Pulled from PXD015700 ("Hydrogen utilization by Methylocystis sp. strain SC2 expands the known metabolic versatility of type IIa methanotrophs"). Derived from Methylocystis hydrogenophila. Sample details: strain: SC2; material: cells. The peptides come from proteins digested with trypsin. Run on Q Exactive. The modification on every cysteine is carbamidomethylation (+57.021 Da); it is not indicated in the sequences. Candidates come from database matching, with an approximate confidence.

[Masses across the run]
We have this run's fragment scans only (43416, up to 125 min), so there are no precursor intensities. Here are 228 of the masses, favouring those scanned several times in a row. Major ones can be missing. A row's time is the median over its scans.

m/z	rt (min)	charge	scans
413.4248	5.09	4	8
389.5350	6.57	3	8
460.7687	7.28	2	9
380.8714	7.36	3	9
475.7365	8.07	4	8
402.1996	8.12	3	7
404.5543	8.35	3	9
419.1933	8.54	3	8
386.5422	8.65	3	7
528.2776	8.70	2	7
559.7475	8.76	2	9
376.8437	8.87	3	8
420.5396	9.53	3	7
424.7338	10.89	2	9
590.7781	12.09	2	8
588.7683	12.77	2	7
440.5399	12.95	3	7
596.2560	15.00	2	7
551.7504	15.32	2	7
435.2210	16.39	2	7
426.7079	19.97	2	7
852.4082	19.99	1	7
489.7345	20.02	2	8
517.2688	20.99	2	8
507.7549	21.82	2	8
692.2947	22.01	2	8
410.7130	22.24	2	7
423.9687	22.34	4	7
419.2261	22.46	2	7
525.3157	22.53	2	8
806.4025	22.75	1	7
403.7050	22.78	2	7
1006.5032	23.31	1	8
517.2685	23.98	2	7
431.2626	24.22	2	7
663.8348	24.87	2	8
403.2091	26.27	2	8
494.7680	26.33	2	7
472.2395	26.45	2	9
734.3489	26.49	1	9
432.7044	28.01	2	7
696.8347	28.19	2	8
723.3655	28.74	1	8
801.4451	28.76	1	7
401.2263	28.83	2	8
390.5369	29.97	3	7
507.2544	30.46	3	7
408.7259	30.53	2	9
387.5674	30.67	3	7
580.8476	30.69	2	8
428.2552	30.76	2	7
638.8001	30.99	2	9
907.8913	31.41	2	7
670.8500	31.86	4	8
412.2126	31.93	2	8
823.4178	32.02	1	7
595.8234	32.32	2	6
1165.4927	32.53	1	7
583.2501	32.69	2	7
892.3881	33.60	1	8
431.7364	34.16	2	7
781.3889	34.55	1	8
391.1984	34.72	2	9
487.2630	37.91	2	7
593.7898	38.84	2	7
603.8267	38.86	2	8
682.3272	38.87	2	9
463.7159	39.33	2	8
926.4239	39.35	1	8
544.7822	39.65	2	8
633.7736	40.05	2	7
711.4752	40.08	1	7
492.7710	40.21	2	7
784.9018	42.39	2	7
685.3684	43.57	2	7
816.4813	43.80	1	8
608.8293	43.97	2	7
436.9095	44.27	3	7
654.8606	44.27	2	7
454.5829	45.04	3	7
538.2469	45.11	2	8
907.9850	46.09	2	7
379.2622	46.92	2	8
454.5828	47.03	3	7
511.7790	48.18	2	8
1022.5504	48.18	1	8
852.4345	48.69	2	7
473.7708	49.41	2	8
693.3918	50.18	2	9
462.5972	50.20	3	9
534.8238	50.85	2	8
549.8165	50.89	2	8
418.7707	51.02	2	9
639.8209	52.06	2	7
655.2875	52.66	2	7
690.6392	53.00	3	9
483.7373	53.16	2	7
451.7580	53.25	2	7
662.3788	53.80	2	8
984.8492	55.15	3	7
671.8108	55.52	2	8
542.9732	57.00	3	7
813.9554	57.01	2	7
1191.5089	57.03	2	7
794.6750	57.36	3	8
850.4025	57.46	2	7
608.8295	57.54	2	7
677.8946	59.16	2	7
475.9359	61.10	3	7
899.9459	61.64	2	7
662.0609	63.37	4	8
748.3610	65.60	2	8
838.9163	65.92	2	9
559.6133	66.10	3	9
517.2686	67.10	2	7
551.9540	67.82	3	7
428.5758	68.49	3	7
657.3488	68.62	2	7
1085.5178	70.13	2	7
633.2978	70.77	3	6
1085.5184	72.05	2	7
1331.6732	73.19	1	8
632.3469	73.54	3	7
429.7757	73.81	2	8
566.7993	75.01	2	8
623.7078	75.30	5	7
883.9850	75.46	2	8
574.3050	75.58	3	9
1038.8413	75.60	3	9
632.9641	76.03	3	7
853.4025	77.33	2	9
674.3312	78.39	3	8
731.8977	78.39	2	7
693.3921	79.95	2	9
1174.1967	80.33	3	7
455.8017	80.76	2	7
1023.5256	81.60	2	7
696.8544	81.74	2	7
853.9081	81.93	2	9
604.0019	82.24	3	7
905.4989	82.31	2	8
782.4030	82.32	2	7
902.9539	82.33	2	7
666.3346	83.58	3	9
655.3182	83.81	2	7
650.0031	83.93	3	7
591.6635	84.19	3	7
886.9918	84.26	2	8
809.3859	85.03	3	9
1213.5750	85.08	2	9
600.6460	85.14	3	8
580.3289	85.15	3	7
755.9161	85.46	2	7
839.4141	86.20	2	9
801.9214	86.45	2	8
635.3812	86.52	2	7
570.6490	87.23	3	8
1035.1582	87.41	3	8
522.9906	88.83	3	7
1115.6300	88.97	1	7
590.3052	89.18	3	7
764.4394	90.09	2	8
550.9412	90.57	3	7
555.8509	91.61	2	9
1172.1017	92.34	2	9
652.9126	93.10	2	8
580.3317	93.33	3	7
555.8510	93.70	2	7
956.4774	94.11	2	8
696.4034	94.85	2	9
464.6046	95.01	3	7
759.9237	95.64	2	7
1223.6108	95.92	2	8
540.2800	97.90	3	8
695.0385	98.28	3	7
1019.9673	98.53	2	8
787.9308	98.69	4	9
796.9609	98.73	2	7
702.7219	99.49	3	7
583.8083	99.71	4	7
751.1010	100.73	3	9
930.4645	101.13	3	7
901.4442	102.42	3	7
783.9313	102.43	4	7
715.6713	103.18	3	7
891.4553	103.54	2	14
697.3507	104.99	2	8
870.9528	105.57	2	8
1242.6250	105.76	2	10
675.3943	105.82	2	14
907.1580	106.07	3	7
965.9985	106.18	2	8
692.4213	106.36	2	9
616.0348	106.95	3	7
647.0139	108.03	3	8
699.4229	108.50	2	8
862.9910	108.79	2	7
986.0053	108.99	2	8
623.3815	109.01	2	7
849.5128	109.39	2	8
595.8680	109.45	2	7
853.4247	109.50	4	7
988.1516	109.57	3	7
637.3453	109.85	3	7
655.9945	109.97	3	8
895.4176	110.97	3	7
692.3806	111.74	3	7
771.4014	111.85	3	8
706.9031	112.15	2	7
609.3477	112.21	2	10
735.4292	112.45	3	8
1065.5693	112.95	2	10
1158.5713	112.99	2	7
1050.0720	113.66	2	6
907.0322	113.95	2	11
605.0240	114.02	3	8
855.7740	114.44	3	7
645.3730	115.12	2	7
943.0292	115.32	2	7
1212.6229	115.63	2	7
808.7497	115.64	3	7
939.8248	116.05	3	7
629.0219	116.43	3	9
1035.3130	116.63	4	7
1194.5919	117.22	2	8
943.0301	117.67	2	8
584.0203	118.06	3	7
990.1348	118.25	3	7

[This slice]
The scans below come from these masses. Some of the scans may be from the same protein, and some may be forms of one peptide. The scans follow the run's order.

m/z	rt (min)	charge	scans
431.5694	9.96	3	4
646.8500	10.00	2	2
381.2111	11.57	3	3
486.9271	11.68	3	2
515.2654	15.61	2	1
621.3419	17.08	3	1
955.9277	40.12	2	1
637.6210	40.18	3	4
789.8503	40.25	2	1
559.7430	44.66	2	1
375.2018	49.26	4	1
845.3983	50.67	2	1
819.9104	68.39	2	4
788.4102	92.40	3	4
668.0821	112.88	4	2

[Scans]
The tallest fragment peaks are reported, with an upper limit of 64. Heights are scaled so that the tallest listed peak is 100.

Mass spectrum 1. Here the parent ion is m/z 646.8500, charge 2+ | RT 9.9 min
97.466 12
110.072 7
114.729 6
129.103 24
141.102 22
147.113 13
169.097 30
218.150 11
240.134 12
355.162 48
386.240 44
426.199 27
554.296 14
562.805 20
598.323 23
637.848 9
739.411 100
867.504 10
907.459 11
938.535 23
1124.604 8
Assigned peaks:
129.103 y1-H2O
141.102 a2
147.113 y1
169.097 b2
218.150 y2
240.134 b3
355.162 b4
386.240 y4
426.199 b5
554.296 b6
562.805 y12++
598.323 y13++
637.848 p-H2O++
739.411 y8
867.504 y9
907.459 b10
938.535 y10
1124.604 y12
Likeliest peptide: PAADAKPAGQPAAK
How sure: 0.99
Protein: DUF2147 domain-containing protein (EHO51_02095, A0A3G8M1R7, Methylocystis rosea)

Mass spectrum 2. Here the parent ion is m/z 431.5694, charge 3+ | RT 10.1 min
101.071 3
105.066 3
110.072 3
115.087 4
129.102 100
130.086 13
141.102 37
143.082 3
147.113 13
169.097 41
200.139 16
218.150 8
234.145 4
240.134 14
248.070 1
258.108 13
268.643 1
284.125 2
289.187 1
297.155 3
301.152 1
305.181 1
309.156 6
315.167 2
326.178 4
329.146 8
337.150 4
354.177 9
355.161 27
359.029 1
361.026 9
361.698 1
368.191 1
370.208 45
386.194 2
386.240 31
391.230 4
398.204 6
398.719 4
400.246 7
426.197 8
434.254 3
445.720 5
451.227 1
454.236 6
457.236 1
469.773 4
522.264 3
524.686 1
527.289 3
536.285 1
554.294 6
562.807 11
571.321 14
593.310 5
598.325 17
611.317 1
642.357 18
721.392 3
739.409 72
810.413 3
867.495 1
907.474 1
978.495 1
Same neutral mass as scan 1, in a different charge state and at about the same time. The peaks in common include scan 1's b5, b6, y1, y2, y4, y8, y12++ and y13++.
Assigned peaks:
101.071 Imm-Q
115.087 int AA-CO
129.102 y1-H2O
130.086 y1-NH3
141.102 a2
143.082 int AA
147.113 y1
169.097 b2
200.139 y2-H2O
218.150 y2
240.134 b3
258.108 int AAD
268.643 b6-H2O++
289.187 y3
297.155 int QPA
315.167 int DAK
326.178 b7++
329.146 int AADA
337.150 b4-H2O
354.177 int PAGQ
355.161 b4
361.698 b8++
368.191 int QPAA
370.208 y8++
386.240 y4
398.204 a5
426.197 b5
434.254 y9++
445.720 b10-NH3++
451.227 int PAGQP
454.236 b10++
469.773 y10++
522.264 int PAGQPA
527.289 y11++
536.285 b6-H2O
554.294 b6
562.807 y12++
571.321 y6
598.325 y13++
642.357 y7
739.409 y8
Likeliest peptide: PAADAKPAGQPAAK
How sure: 0.99
Protein: DUF2147 domain-containing protein (EHO51_02095, A0A3G8M1R7, Methylocystis rosea)

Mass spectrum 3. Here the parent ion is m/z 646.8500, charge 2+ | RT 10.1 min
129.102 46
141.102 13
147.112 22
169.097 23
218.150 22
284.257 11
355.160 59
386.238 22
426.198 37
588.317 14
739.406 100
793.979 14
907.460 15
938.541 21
Same precursor as scan 1 and at about the same time. Recurring here: scan 1's b4, b5, b10, y1, y2, y4, y8 and y10.
Assigned peaks:
129.102 y1-H2O
141.102 a2
147.112 y1
169.097 b2
218.150 y2
355.160 b4
386.238 y4
426.198 b5
739.406 y8
907.460 b10
938.541 y10
Likeliest peptide: PAADAKPAGQPAAK
How sure: 0.99
Protein: DUF2147 domain-containing protein (EHO51_02095, A0A3G8M1R7, Methylocystis rosea)

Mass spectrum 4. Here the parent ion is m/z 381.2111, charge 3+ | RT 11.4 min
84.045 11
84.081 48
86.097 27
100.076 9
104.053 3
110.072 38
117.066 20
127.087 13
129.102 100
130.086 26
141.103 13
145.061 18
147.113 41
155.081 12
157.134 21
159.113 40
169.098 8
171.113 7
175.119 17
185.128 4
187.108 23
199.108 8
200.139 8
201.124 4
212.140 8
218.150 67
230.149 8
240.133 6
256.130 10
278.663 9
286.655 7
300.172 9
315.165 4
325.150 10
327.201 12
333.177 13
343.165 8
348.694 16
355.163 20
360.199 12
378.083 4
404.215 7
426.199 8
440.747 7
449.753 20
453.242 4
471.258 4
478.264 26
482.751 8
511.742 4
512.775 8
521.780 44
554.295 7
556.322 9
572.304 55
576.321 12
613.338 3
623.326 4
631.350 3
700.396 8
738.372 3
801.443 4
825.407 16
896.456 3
Assigned peaks:
84.081 Imm-K-NH3
117.066 int SG-CO
127.087 int GP-CO
129.102 y1-H2O
130.086 y1-NH3
145.061 int SG
147.113 y1
155.081 int GP
159.113 a2
169.098 b2-H2O
171.113 int PT-CO
187.108 b2
199.108 int PT
200.139 y2-H2O
201.124 y2-NH3
212.140 int TK-H2O
218.150 y2
230.149 int TK
240.133 int PAA
256.130 int GPT
286.655 y6++
300.172 y9+++
315.165 y3-H2O
327.201 int PTK
333.177 y3
355.163 int PAAD
404.215 y4
426.199 int PAADA
440.747 y9-H2O++
449.753 y9++
478.264 y10++
512.775 y11-H2O++
521.780 y11++
554.295 y6-H2O
572.304 y6
700.396 y7
801.443 y8
Likeliest peptide: VSGPTKPAADAK
How sure: 0.99
Protein: DUF2147 domain-containing protein (EHO51_02095, A0A3G8M1R7, Methylocystis rosea)

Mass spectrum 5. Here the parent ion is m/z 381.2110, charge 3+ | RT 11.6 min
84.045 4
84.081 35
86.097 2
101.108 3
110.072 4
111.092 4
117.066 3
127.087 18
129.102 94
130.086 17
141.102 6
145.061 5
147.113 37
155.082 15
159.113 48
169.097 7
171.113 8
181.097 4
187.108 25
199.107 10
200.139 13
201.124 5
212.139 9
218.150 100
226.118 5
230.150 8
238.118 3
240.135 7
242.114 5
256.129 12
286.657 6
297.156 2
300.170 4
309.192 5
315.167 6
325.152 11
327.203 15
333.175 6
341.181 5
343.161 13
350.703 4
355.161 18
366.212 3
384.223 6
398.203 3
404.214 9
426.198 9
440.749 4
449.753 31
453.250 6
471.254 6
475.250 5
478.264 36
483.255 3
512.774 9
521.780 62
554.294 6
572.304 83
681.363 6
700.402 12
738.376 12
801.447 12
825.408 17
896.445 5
Same precursor as scan 4 and at about the same time. The peaks in common include scan 4's y6, y6++, y7, y8, y9++, y9+++, y10++ and y11++.
Assigned peaks:
84.081 Imm-K-NH3
101.108 Imm-K
117.066 int SG-CO
127.087 int GP-CO
129.102 y1-H2O
130.086 y1-NH3
145.061 int SG
147.113 y1
155.082 int GP
159.113 a2
169.097 b2-H2O
171.113 int PT-CO
181.097 int PT-H2O
187.108 b2
199.107 int PT
200.139 y2-H2O
201.124 y2-NH3
212.139 int TK-H2O
218.150 y2
226.118 b3-H2O
230.150 int TK
238.118 int GPT-H2O
240.135 int PAA
242.114 int SGP
256.129 int GPT
286.657 y6++
300.170 y9+++
309.192 int PTK-H2O
315.167 y3-H2O
327.203 int PTK
333.175 y3
341.181 b4
343.161 int SGPT
350.703 y7++
355.161 int PAAD
384.223 int GPTK
404.214 y4
426.198 int PAADA
440.749 y9-H2O++
449.753 y9++
475.250 y5
478.264 y10++
512.774 y11-H2O++
521.780 y11++
554.294 y6-H2O
572.304 y6
700.402 y7
801.447 y8
Likeliest peptide: VSGPTKPAADAK
How sure: 0.99
Protein: DUF2147 domain-containing protein (EHO51_02095, A0A3G8M1R7, Methylocystis rosea)

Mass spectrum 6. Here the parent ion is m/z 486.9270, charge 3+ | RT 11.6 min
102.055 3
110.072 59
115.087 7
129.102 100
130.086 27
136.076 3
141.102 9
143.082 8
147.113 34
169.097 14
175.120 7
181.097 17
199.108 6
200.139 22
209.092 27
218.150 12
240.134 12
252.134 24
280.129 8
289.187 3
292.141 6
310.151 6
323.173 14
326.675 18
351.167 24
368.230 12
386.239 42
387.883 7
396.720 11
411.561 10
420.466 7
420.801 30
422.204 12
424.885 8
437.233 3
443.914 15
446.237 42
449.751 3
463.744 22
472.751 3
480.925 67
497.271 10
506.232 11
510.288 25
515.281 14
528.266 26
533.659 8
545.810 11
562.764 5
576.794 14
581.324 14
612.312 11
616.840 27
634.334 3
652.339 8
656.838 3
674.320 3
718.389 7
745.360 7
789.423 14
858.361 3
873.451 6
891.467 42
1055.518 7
Assigned peaks:
102.055 a1
110.072 Imm-H
115.087 int AA-CO
129.102 y1-H2O
130.086 y1-NH3
141.102 int PA-CO
143.082 int AA
147.113 y1
169.097 int PA
199.108 a2
200.139 y2-H2O
209.092 b2-H2O
218.150 y2
240.134 int PAA
280.129 b3-H2O
289.187 y3
326.675 y6++
351.167 b4-H2O
368.230 y4-H2O
386.239 y4
387.883 y12+++
411.561 y13+++
422.204 b5-H2O
437.233 y9-H2O++
443.914 y14+++
446.237 y9++
463.744 b10-H2O++
472.751 b10++
480.925 p-H2O+++
497.271 y5-H2O
506.232 int PAAHE
510.288 y10++
515.281 y5
528.266 b11-H2O++
545.810 y11++
576.794 b12-H2O++
581.324 y12++
612.312 b13-H2O++
616.840 y13++
634.334 y6-H2O
652.339 y6
656.838 b14++
718.389 b8-H2O
789.423 b9-H2O
873.451 y9-H2O
891.467 y9
1055.518 b11-H2O
Likeliest peptide: EPAAAKPAAHEPAAK
How sure: 0.99
Protein: DUF2147 domain-containing protein (EHO51_02095, A0A3G8M1R7, Methylocystis rosea)

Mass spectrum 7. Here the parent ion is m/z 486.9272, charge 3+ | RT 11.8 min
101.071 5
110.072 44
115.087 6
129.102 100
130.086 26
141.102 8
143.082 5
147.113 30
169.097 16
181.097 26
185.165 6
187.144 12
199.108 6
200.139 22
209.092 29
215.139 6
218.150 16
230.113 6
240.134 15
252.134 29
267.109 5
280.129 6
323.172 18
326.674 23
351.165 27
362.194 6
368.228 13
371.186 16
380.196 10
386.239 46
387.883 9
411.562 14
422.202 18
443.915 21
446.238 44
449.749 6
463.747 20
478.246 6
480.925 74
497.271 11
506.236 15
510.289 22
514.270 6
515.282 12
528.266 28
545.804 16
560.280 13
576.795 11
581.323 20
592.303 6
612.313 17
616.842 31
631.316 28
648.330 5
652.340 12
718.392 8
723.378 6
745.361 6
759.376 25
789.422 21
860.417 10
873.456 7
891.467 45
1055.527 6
The same precursor as scan 6 and at about the same time. Shared peaks include scan 6's y9++, y10++, y11++, y12++, y12+++, y13++, y13+++ and y14+++.
Assigned peaks:
110.072 Imm-H
115.087 int AA-CO
129.102 y1-H2O
130.086 y1-NH3
141.102 int PA-CO
143.082 int AA
147.113 y1
169.097 int PA
199.108 a2
200.139 y2-H2O
209.092 b2-H2O
218.150 y2
240.134 int PAA
267.109 int HE
280.129 b3-H2O
326.674 y6++
351.165 b4-H2O
362.194 y7++
368.228 y4-H2O
386.239 y4
387.883 y12+++
411.562 y13+++
422.202 b5-H2O
443.915 y14+++
446.238 y9++
463.747 b10-H2O++
480.925 p-H2O+++
497.271 y5-H2O
506.236 int PAAHE
510.289 y10++
515.282 y5
528.266 b11-H2O++
545.804 y11++
576.795 b12-H2O++
581.323 y12++
612.313 b13-H2O++
616.842 y13++
648.330 b7-NH3
652.340 y6
718.392 b8-H2O
723.378 y7
789.422 b9-H2O
873.456 y9-H2O
891.467 y9
1055.527 b11-H2O
Likeliest peptide: EPAAAKPAAHEPAAK
How sure: 0.99
Protein: DUF2147 domain-containing protein (EHO51_02095, A0A3G8M1R7, Methylocystis rosea)

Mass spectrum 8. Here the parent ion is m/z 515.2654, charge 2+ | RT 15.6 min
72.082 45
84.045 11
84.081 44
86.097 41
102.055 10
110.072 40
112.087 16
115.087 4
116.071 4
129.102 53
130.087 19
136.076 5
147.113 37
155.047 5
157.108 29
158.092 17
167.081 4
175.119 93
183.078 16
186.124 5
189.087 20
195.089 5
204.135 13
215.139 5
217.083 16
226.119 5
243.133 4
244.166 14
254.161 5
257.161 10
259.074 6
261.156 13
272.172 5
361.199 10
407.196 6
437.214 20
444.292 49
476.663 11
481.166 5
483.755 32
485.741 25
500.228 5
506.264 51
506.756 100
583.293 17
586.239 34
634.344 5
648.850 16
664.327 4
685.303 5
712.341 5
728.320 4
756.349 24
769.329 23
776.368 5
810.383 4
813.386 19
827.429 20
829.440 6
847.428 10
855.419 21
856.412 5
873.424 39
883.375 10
Assigned peaks:
72.082 Imm-V
112.087 Imm-R-NH3
157.108 y1-H2O
158.092 y1-NH3
175.119 y1
254.161 b2
257.161 y2-NH3
437.214 y8++
444.292 y4
506.264 p-H2O++
506.756 p-NH3++
586.239 b5
685.303 b6
756.349 b7
776.368 y7
855.419 b8
856.412 y8-NH3
873.424 y8
Likeliest peptide: RPGCDVAVR
How sure: 0.99
Protein: adenosine deaminase (EHO51_15680, A0A3G8M9R4, Methylocystis rosea)

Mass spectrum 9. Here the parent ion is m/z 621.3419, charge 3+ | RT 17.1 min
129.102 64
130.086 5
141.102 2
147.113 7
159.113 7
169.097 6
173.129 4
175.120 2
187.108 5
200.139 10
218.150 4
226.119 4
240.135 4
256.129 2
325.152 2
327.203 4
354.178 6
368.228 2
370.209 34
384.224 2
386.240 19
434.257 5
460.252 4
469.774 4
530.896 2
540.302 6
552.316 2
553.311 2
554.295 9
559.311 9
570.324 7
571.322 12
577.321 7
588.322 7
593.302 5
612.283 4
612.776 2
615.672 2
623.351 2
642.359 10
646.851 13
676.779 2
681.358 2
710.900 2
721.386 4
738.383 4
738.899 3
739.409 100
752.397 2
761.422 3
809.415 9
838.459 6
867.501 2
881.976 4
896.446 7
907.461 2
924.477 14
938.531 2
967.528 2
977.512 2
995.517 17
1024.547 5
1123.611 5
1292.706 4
Relative to scan 2, this peptide measures about 569.32 Da heavier. The peaks in common include that scan's y2, y4, y6, y7, y8, y8++, y9++ and y10++. Moved by the same mass, divided by the ion's charge: scan 2's b4 to 924.477 (b10 here), b5 to 995.517 (b11 here), b6 to 1123.611 (b12 here), b10++ to 738.899 (b16++ here).
Assigned peaks:
129.102 y1-H2O
130.086 y1-NH3
147.113 y1
159.113 a2
169.097 b2-H2O
187.108 b2
200.139 y2-H2O
218.150 y2
226.119 b3-H2O
240.135 int PAA
256.129 int GPT
327.203 int PTK
354.178 int PAGQ
368.228 y4-H2O
370.209 y8++
384.224 int GPTK
386.240 y4
434.257 y9++
469.774 y10++
540.302 y17+++
552.316 b6-H2O
554.295 y6-NH3
559.311 y18+++
570.324 b6
571.322 y6
588.322 y19+++
615.672 p-NH3+++
642.359 y7
646.851 y14++
710.900 y15++
721.386 b8-NH3
738.899 b16++
739.409 y8
761.422 y16++
838.459 y18++
867.501 y9
881.976 y19++
907.461 b10-NH3
924.477 b10
967.528 a11
977.512 b11-H2O
995.517 b11
1123.611 b12
1292.706 y14
Likeliest peptide: VSGPTKPAADAKPAGQPAAK
How sure: 0.99
Protein: DUF2147 domain-containing protein (EHO51_02095, A0A3G8M1R7, Methylocystis rosea)

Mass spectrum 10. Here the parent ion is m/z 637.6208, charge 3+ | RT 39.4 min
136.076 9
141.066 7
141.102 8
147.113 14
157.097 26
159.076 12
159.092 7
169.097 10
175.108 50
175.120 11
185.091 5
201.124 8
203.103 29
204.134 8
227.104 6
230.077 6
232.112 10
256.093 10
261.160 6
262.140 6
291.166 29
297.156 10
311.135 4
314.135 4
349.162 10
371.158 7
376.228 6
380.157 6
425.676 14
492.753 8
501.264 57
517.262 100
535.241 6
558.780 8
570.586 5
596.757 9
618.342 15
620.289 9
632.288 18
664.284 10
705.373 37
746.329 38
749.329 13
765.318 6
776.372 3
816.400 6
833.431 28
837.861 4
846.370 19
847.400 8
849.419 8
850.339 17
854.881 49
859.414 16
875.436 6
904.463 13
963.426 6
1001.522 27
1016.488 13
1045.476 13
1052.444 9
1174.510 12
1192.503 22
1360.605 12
Assigned peaks:
147.113 y1
159.092 Imm-W
175.108 a2
185.091 b2-H2O
203.103 b2
204.134 y2
227.104 int PE
230.077 int ND
291.166 y3
314.135 int PES
349.162 int PNH
371.158 int PESG
517.262 y5
535.241 int PNHW
632.288 y6
664.284 int PNHWE
746.329 y7
749.329 y13++
846.370 y15-NH3++
854.881 y15++
859.414 y8
1045.476 y10
1052.444 b9
1174.510 y11
1360.605 y12
Likeliest peptide: TTPNHWEGEINDPESGK
How sure: 0.99
Protein: DUF2147 domain-containing protein (EHO51_02095, A0A3G8M1R7, Methylocystis rosea)

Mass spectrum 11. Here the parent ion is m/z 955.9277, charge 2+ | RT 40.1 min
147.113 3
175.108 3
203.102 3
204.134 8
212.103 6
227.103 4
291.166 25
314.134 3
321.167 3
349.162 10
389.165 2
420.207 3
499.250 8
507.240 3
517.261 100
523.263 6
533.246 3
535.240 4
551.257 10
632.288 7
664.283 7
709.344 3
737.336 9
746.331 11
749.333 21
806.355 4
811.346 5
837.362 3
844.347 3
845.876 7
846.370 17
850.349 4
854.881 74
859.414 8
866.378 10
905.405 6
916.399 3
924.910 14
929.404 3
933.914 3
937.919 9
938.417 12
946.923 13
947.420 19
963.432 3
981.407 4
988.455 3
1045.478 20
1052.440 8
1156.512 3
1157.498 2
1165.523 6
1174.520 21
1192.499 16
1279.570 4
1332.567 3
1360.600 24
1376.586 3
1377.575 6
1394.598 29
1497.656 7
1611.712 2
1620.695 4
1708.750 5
The same neutral mass as scan 10, at another charge. Shared peaks include that scan's y6, y7, y8, y10, y11, y12, y13++ and y15++.
Assigned peaks:
147.113 y1
175.108 a2
203.102 b2
204.134 y2
212.103 int PN
227.103 int PE
291.166 y3
314.134 int PES
349.162 int PNH
420.207 y4
499.250 y5-H2O
517.261 y5
523.263 a5
533.246 b5-H2O
535.240 int PNHW
551.257 b5
632.288 y6
664.283 int PNHWE
709.344 a6
737.336 b6
746.331 y7
749.333 y13++
806.355 y14++
845.876 y15-H2O++
846.370 y15-NH3++
854.881 y15++
859.414 y8
866.378 b7
905.405 y16++
946.923 p-H2O++
947.420 p-NH3++
988.455 y9
1045.478 y10
1052.440 b9
1156.512 y11-H2O
1157.498 y11-NH3
1165.523 b10
1174.520 y11
1279.570 b11
1360.600 y12
1376.586 b12-H2O
1377.575 b12-NH3
1394.598 b12
1497.656 y13
1611.712 y14
1620.695 b14
1708.750 y15
Likeliest peptide: TTPNHWEGEINDPESGK
How sure: 0.99
Protein: DUF2147 domain-containing protein (EHO51_02095, A0A3G8M1R7, Methylocystis rosea)

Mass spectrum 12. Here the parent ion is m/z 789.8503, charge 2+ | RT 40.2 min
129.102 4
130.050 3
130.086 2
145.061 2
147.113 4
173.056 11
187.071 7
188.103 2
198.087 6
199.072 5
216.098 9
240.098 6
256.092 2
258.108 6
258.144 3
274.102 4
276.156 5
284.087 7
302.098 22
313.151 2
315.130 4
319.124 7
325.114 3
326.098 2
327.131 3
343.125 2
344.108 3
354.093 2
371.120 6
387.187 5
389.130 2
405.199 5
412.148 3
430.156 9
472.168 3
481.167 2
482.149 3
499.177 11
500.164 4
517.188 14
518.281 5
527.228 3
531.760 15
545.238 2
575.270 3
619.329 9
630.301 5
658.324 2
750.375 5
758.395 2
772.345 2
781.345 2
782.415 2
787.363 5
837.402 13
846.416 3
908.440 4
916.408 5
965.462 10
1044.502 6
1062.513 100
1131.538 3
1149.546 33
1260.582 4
Assigned peaks:
129.102 y1-H2O
130.086 y1-NH3
145.061 a2
147.113 y1
173.056 b2
187.071 int GE
188.103 int QS-CO
198.087 int QS-H2O
216.098 int QS
240.098 int EQ-H2O
258.108 int EQ
258.144 y2-H2O
274.102 a3
276.156 y2
284.087 b3-H2O
302.098 b3
313.151 int QSP
315.130 int GEQ
387.187 y3-H2O
405.199 y3
412.148 b4-H2O
430.156 b4
499.177 b5-H2O
500.164 b5-NH3
517.188 b5
518.281 y4
531.760 y10++
545.238 int PGASMT
619.329 y5
630.301 y12-H2O++
750.375 y6
781.345 p-NH3++
837.402 y7
908.440 y8
965.462 y9
1044.502 y10-H2O
1062.513 y10
1131.538 y11-H2O
1149.546 y11
1260.582 y12-NH3
Likeliest peptide: DGEQSPGASMTLEEK
How sure: 0.99
Protein: 2-isopropylmalate synthase (leuA, A0ABX6EH97, Methylocystis rosea)

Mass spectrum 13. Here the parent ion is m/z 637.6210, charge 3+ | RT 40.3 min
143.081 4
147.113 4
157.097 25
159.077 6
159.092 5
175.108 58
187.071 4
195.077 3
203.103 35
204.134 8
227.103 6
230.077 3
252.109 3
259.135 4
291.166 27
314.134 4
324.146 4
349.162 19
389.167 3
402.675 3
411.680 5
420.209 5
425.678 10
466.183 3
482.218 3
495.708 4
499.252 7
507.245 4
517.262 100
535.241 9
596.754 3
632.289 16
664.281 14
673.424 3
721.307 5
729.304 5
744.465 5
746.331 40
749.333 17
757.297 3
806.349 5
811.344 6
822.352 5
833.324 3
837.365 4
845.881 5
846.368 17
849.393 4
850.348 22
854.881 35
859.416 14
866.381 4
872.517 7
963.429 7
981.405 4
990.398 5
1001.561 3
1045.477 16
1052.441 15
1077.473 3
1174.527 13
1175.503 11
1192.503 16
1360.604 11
Same neutral mass as scan 11, in a different charge state and at about the same time. Recurring here: scan 11's y7, y8, y10, y11, y12, y13++, y14++ and y15++.
Assigned peaks:
147.113 y1
159.077 int EG-CO
159.092 Imm-W
175.108 a2
187.071 int EG
203.103 b2
204.134 y2
227.103 int PE
230.077 int ND
252.109 int NH
259.135 y5++
291.166 y3
314.134 int PES
324.146 int HW
349.162 int PNH
420.209 y4
499.252 y5-H2O
517.262 y5
535.241 int PNHW
632.289 y6
664.281 int PNHWE
721.307 int PNHWEG
729.304 y7-NH3
746.331 y7
749.333 y13++
806.349 y14++
845.881 y15-H2O++
846.368 y15-NH3++
854.881 y15++
859.416 y8
866.381 b7
1045.477 y10
1052.441 b9
1174.527 y11
1360.604 y12
Likeliest peptide: TTPNHWEGEINDPESGK
How sure: 0.99
Protein: DUF2147 domain-containing protein (EHO51_02095, A0A3G8M1R7, Methylocystis rosea)

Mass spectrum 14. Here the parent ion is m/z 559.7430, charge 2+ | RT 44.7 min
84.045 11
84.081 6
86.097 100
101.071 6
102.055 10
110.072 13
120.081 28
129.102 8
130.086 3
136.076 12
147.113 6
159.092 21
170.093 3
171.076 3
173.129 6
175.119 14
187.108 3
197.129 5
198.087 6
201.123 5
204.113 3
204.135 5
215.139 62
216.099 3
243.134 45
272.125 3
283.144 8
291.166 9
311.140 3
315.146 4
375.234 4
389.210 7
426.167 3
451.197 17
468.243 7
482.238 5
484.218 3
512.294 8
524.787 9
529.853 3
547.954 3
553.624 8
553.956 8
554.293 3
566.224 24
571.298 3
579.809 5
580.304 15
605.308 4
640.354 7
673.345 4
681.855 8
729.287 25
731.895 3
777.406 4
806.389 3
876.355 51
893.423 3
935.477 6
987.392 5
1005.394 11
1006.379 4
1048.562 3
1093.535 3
Assigned peaks:
84.045 Imm-E-H2O
84.081 Imm-K-NH3
86.097 Imm-L/I
102.055 Imm-E
120.081 Imm-F
129.102 y1-H2O
130.086 y1-NH3
136.076 Imm-Y
147.113 y1
187.108 y2-NH3
204.135 y2
215.139 a2
243.134 b2
283.144 int FY-CO
291.166 y3
311.140 int FY
426.167 int FYD
451.197 y4
566.224 y5
729.287 y6
876.355 y7
987.392 y8-H2O
1005.394 y8
Likeliest peptide: LEFYDCSGK
How sure: 0.99
Protein: DUF2147 domain-containing protein (EHO51_02095, A0A3G8M1R7, Methylocystis rosea)

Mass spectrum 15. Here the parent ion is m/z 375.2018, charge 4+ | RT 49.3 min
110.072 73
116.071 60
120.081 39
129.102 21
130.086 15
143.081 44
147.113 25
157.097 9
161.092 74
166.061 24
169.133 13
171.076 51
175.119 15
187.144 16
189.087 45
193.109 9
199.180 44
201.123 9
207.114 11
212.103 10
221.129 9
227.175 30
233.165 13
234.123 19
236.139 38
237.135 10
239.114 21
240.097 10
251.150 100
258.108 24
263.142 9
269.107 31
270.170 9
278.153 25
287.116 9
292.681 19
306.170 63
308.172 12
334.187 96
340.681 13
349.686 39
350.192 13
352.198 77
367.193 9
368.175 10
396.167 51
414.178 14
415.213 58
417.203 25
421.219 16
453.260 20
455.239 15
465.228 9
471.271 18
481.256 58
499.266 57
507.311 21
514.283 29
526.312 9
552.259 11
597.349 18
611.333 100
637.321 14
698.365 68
Assigned peaks:
110.072 Imm-H
120.081 Imm-F
129.102 y1-H2O
130.086 y1-NH3
147.113 y1
161.092 int ST-CO
171.076 int ST-H2O
189.087 int ST
201.123 int IS
237.135 int VH
239.114 int HT
251.150 b2
269.107 int HM
278.153 y2
306.170 y5++
334.187 b3-H2O
340.681 y6-H2O++
349.686 y6++
350.192 b6++
352.198 b3
368.175 int VHM
415.213 y3
421.219 int SPVH
465.228 int PVHM
471.271 a4
481.256 b4-H2O
499.266 b4
514.283 y4
611.333 y5
698.365 y6
Likeliest peptide: IHTFISTSPVHMK
How sure: 0.99
Protein: 2-isopropylmalate synthase (leuA, A0ABX6EH97, Methylocystis rosea)

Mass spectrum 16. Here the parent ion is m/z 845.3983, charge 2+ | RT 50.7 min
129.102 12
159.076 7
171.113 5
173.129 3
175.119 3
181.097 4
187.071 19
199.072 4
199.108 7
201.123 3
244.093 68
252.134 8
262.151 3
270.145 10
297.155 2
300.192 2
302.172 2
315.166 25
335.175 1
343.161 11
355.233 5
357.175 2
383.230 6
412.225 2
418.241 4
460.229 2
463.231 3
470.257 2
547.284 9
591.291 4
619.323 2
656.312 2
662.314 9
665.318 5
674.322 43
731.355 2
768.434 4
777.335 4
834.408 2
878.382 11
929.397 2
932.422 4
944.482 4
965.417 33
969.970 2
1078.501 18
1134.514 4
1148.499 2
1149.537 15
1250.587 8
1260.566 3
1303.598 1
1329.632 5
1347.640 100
Assigned peaks:
159.076 a2
171.113 int PT-CO
173.129 int LS-CO
175.119 y1
181.097 int PT-H2O
187.071 b2
199.108 int PT
201.123 int LS
244.093 b3
252.134 int PTA-H2O
262.151 y2
270.145 int PTA
302.172 int LST
315.166 a4
343.161 b4
383.230 int PTAL
418.241 y4
470.257 int PTALS
547.284 y5
662.314 y6
665.318 y13-H2O++
674.322 y13++
777.335 y7
878.382 y8
965.417 y9
1078.501 y10
1149.537 y11
1250.587 y12
1329.632 y13-H2O
1347.640 y13
Likeliest peptide: N(deam)AGVPTALSTDDEGVSR
How sure: 0.95
Protein: adenosine deaminase (EHO51_15680, A0A3G8M9R4, Methylocystis rosea)

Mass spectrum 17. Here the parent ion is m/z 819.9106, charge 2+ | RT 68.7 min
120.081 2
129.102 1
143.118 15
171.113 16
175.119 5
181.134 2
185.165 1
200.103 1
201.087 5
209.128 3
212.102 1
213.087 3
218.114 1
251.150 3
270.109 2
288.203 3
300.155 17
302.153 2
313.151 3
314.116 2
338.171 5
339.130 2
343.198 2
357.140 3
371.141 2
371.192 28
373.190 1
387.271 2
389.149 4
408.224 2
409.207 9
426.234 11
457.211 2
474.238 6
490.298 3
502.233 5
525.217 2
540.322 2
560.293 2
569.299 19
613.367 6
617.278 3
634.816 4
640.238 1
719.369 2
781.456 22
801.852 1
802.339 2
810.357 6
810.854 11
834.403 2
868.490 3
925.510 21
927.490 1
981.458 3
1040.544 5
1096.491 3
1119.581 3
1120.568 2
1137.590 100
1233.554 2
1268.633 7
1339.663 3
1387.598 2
Assigned peaks:
143.118 a2
171.113 b2
175.119 y1
201.087 int EA
213.087 int PD
270.109 int PDG
288.203 y2
300.155 b3
313.151 int GSPA
343.198 a4
357.140 int PDGS
371.192 b4
387.271 y3
426.234 y8-NH3++
474.238 a5
502.233 b5
560.293 y11-H2O++
569.299 y11++
613.367 y5
634.816 y12++
781.456 y7
868.490 y8
925.510 y9
1040.544 y10
1119.581 y11-H2O
1120.568 y11-NH3
1137.590 y11
1268.633 y12
1339.663 y13
Likeliest peptide: GIEAMPDGSPAPQ(deam)VLR
How sure: 0.98
Protein: DUF2147 domain-containing protein (EHO51_02095, A0A3G8M1R7, Methylocystis rosea)

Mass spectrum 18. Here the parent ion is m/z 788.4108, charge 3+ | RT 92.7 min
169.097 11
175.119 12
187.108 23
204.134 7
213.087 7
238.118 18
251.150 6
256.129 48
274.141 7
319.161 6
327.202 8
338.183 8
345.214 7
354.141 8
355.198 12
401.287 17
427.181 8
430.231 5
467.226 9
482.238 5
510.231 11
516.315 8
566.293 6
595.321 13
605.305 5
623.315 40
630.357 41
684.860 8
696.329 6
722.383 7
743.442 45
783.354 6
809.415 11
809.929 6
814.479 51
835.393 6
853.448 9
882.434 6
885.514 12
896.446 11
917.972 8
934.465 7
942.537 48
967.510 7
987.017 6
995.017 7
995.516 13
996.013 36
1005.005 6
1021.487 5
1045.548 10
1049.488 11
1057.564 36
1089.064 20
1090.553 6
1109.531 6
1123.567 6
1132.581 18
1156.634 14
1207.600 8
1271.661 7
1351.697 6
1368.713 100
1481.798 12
Assigned peaks: no assignments
Likeliest peptide: unknown

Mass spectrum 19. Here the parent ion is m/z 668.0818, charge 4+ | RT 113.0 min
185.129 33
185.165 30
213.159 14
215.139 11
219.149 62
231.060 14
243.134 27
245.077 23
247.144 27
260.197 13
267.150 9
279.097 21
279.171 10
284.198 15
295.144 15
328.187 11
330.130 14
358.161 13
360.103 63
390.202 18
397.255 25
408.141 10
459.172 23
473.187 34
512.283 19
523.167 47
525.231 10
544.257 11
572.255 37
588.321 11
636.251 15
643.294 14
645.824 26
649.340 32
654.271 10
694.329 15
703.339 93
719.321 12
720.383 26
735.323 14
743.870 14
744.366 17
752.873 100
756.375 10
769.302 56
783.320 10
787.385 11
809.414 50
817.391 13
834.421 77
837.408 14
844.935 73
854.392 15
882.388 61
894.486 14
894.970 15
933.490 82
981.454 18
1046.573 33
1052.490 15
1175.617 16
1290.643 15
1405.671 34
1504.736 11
Assigned peaks:
185.129 int AL
185.165 int LV-CO
213.159 int LV
215.139 int EI-CO
219.149 a2
231.060 int DD
243.134 int EI
245.077 int DE
247.144 b2
260.197 y2
279.097 int YD
284.198 int LVA
328.187 int DLV
330.130 int VDD
358.161 int EDL
360.103 int DED
397.255 y3
408.141 int YDE
459.172 int VDDE
473.187 int DEDL
512.283 y4
523.167 int YDED
525.231 b4
645.824 y11++
649.340 y5
654.271 b5
694.329 y12-H2O++
703.339 y12++
720.383 y6
743.870 y13-H2O++
744.366 y13-NH3++
752.873 y13++
769.302 b6
809.414 y14++
817.391 y7-NH3
834.421 y7
844.935 y15++
854.392 a7
882.388 b7
933.490 y8
981.454 b8
1046.573 y9
1052.490 b9
1175.617 y10
1290.643 y11
1405.671 y12
1504.736 y13
Likeliest peptide: FVYDEDLVALVDDEIVNAHDHIK
How sure: 0.99
Protein: 2-isopropylmalate synthase (leuA, A0ABX6EH97, Methylocystis rosea)

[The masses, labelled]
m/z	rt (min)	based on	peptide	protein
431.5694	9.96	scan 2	PAADAKPAGQPAAK	DUF2147 domain-containing protein (A0A3G8M1R7)
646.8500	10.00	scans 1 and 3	PAADAKPAGQPAAK	DUF2147 domain-containing protein (A0A3G8M1R7)
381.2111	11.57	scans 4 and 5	VSGPTKPAADAK	DUF2147 domain-containing protein (A0A3G8M1R7)
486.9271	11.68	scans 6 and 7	EPAAAKPAAHEPAAK	DUF2147 domain-containing protein (A0A3G8M1R7)
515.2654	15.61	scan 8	RPGCDVAVR	adenosine deaminase (A0A3G8M9R4)
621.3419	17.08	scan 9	VSGPTKPAADAKPAGQPAAK	DUF2147 domain-containing protein (A0A3G8M1R7)
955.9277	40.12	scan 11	TTPNHWEGEINDPESGK	DUF2147 domain-containing protein (A0A3G8M1R7)
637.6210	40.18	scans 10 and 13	TTPNHWEGEINDPESGK	DUF2147 domain-containing protein (A0A3G8M1R7)
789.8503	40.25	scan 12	DGEQSPGASMTLEEK	leuA
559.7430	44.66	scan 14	LEFYDCSGK	DUF2147 domain-containing protein (A0A3G8M1R7)
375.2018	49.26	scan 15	IHTFISTSPVHMK	leuA
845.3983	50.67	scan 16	N(deam)AGVPTALSTDDEGVSR	adenosine deaminase (A0A3G8M9R4)
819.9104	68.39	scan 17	GIEAMPDGSPAPQ(deam)VLR	DUF2147 domain-containing protein (A0A3G8M1R7)
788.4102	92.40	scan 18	unlabelled	-
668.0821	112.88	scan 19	FVYDEDLVALVDDEIVNAHDHIK	leuA

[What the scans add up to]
- Scans 1, 2, 3, 4, 5, 6, 7, 9, 10, 11, 13, 14 and 17: 7 peptides of DUF2147 domain-containing protein (EHO51_02095, A0A3G8M1R7, Methylocystis rosea). These scans cover residues 40-48, 53-68, 73-89, 122-141 and 151-165 of its 188 residues.
- Scans 8 and 16: 2 peptides of adenosine deaminase (EHO51_15680, A0A3G8M9R4, Methylocystis rosea). These scans cover residues 234-242 and 394-410 of its 534 residues.
- Scans 12, 15 and 19: 3 peptides of 2-isopropylmalate synthase (leuA, A0ABX6EH97, Methylocystis rosea). These scans cover residues 26-40, 108-120 and 381-403 of its 525 residues.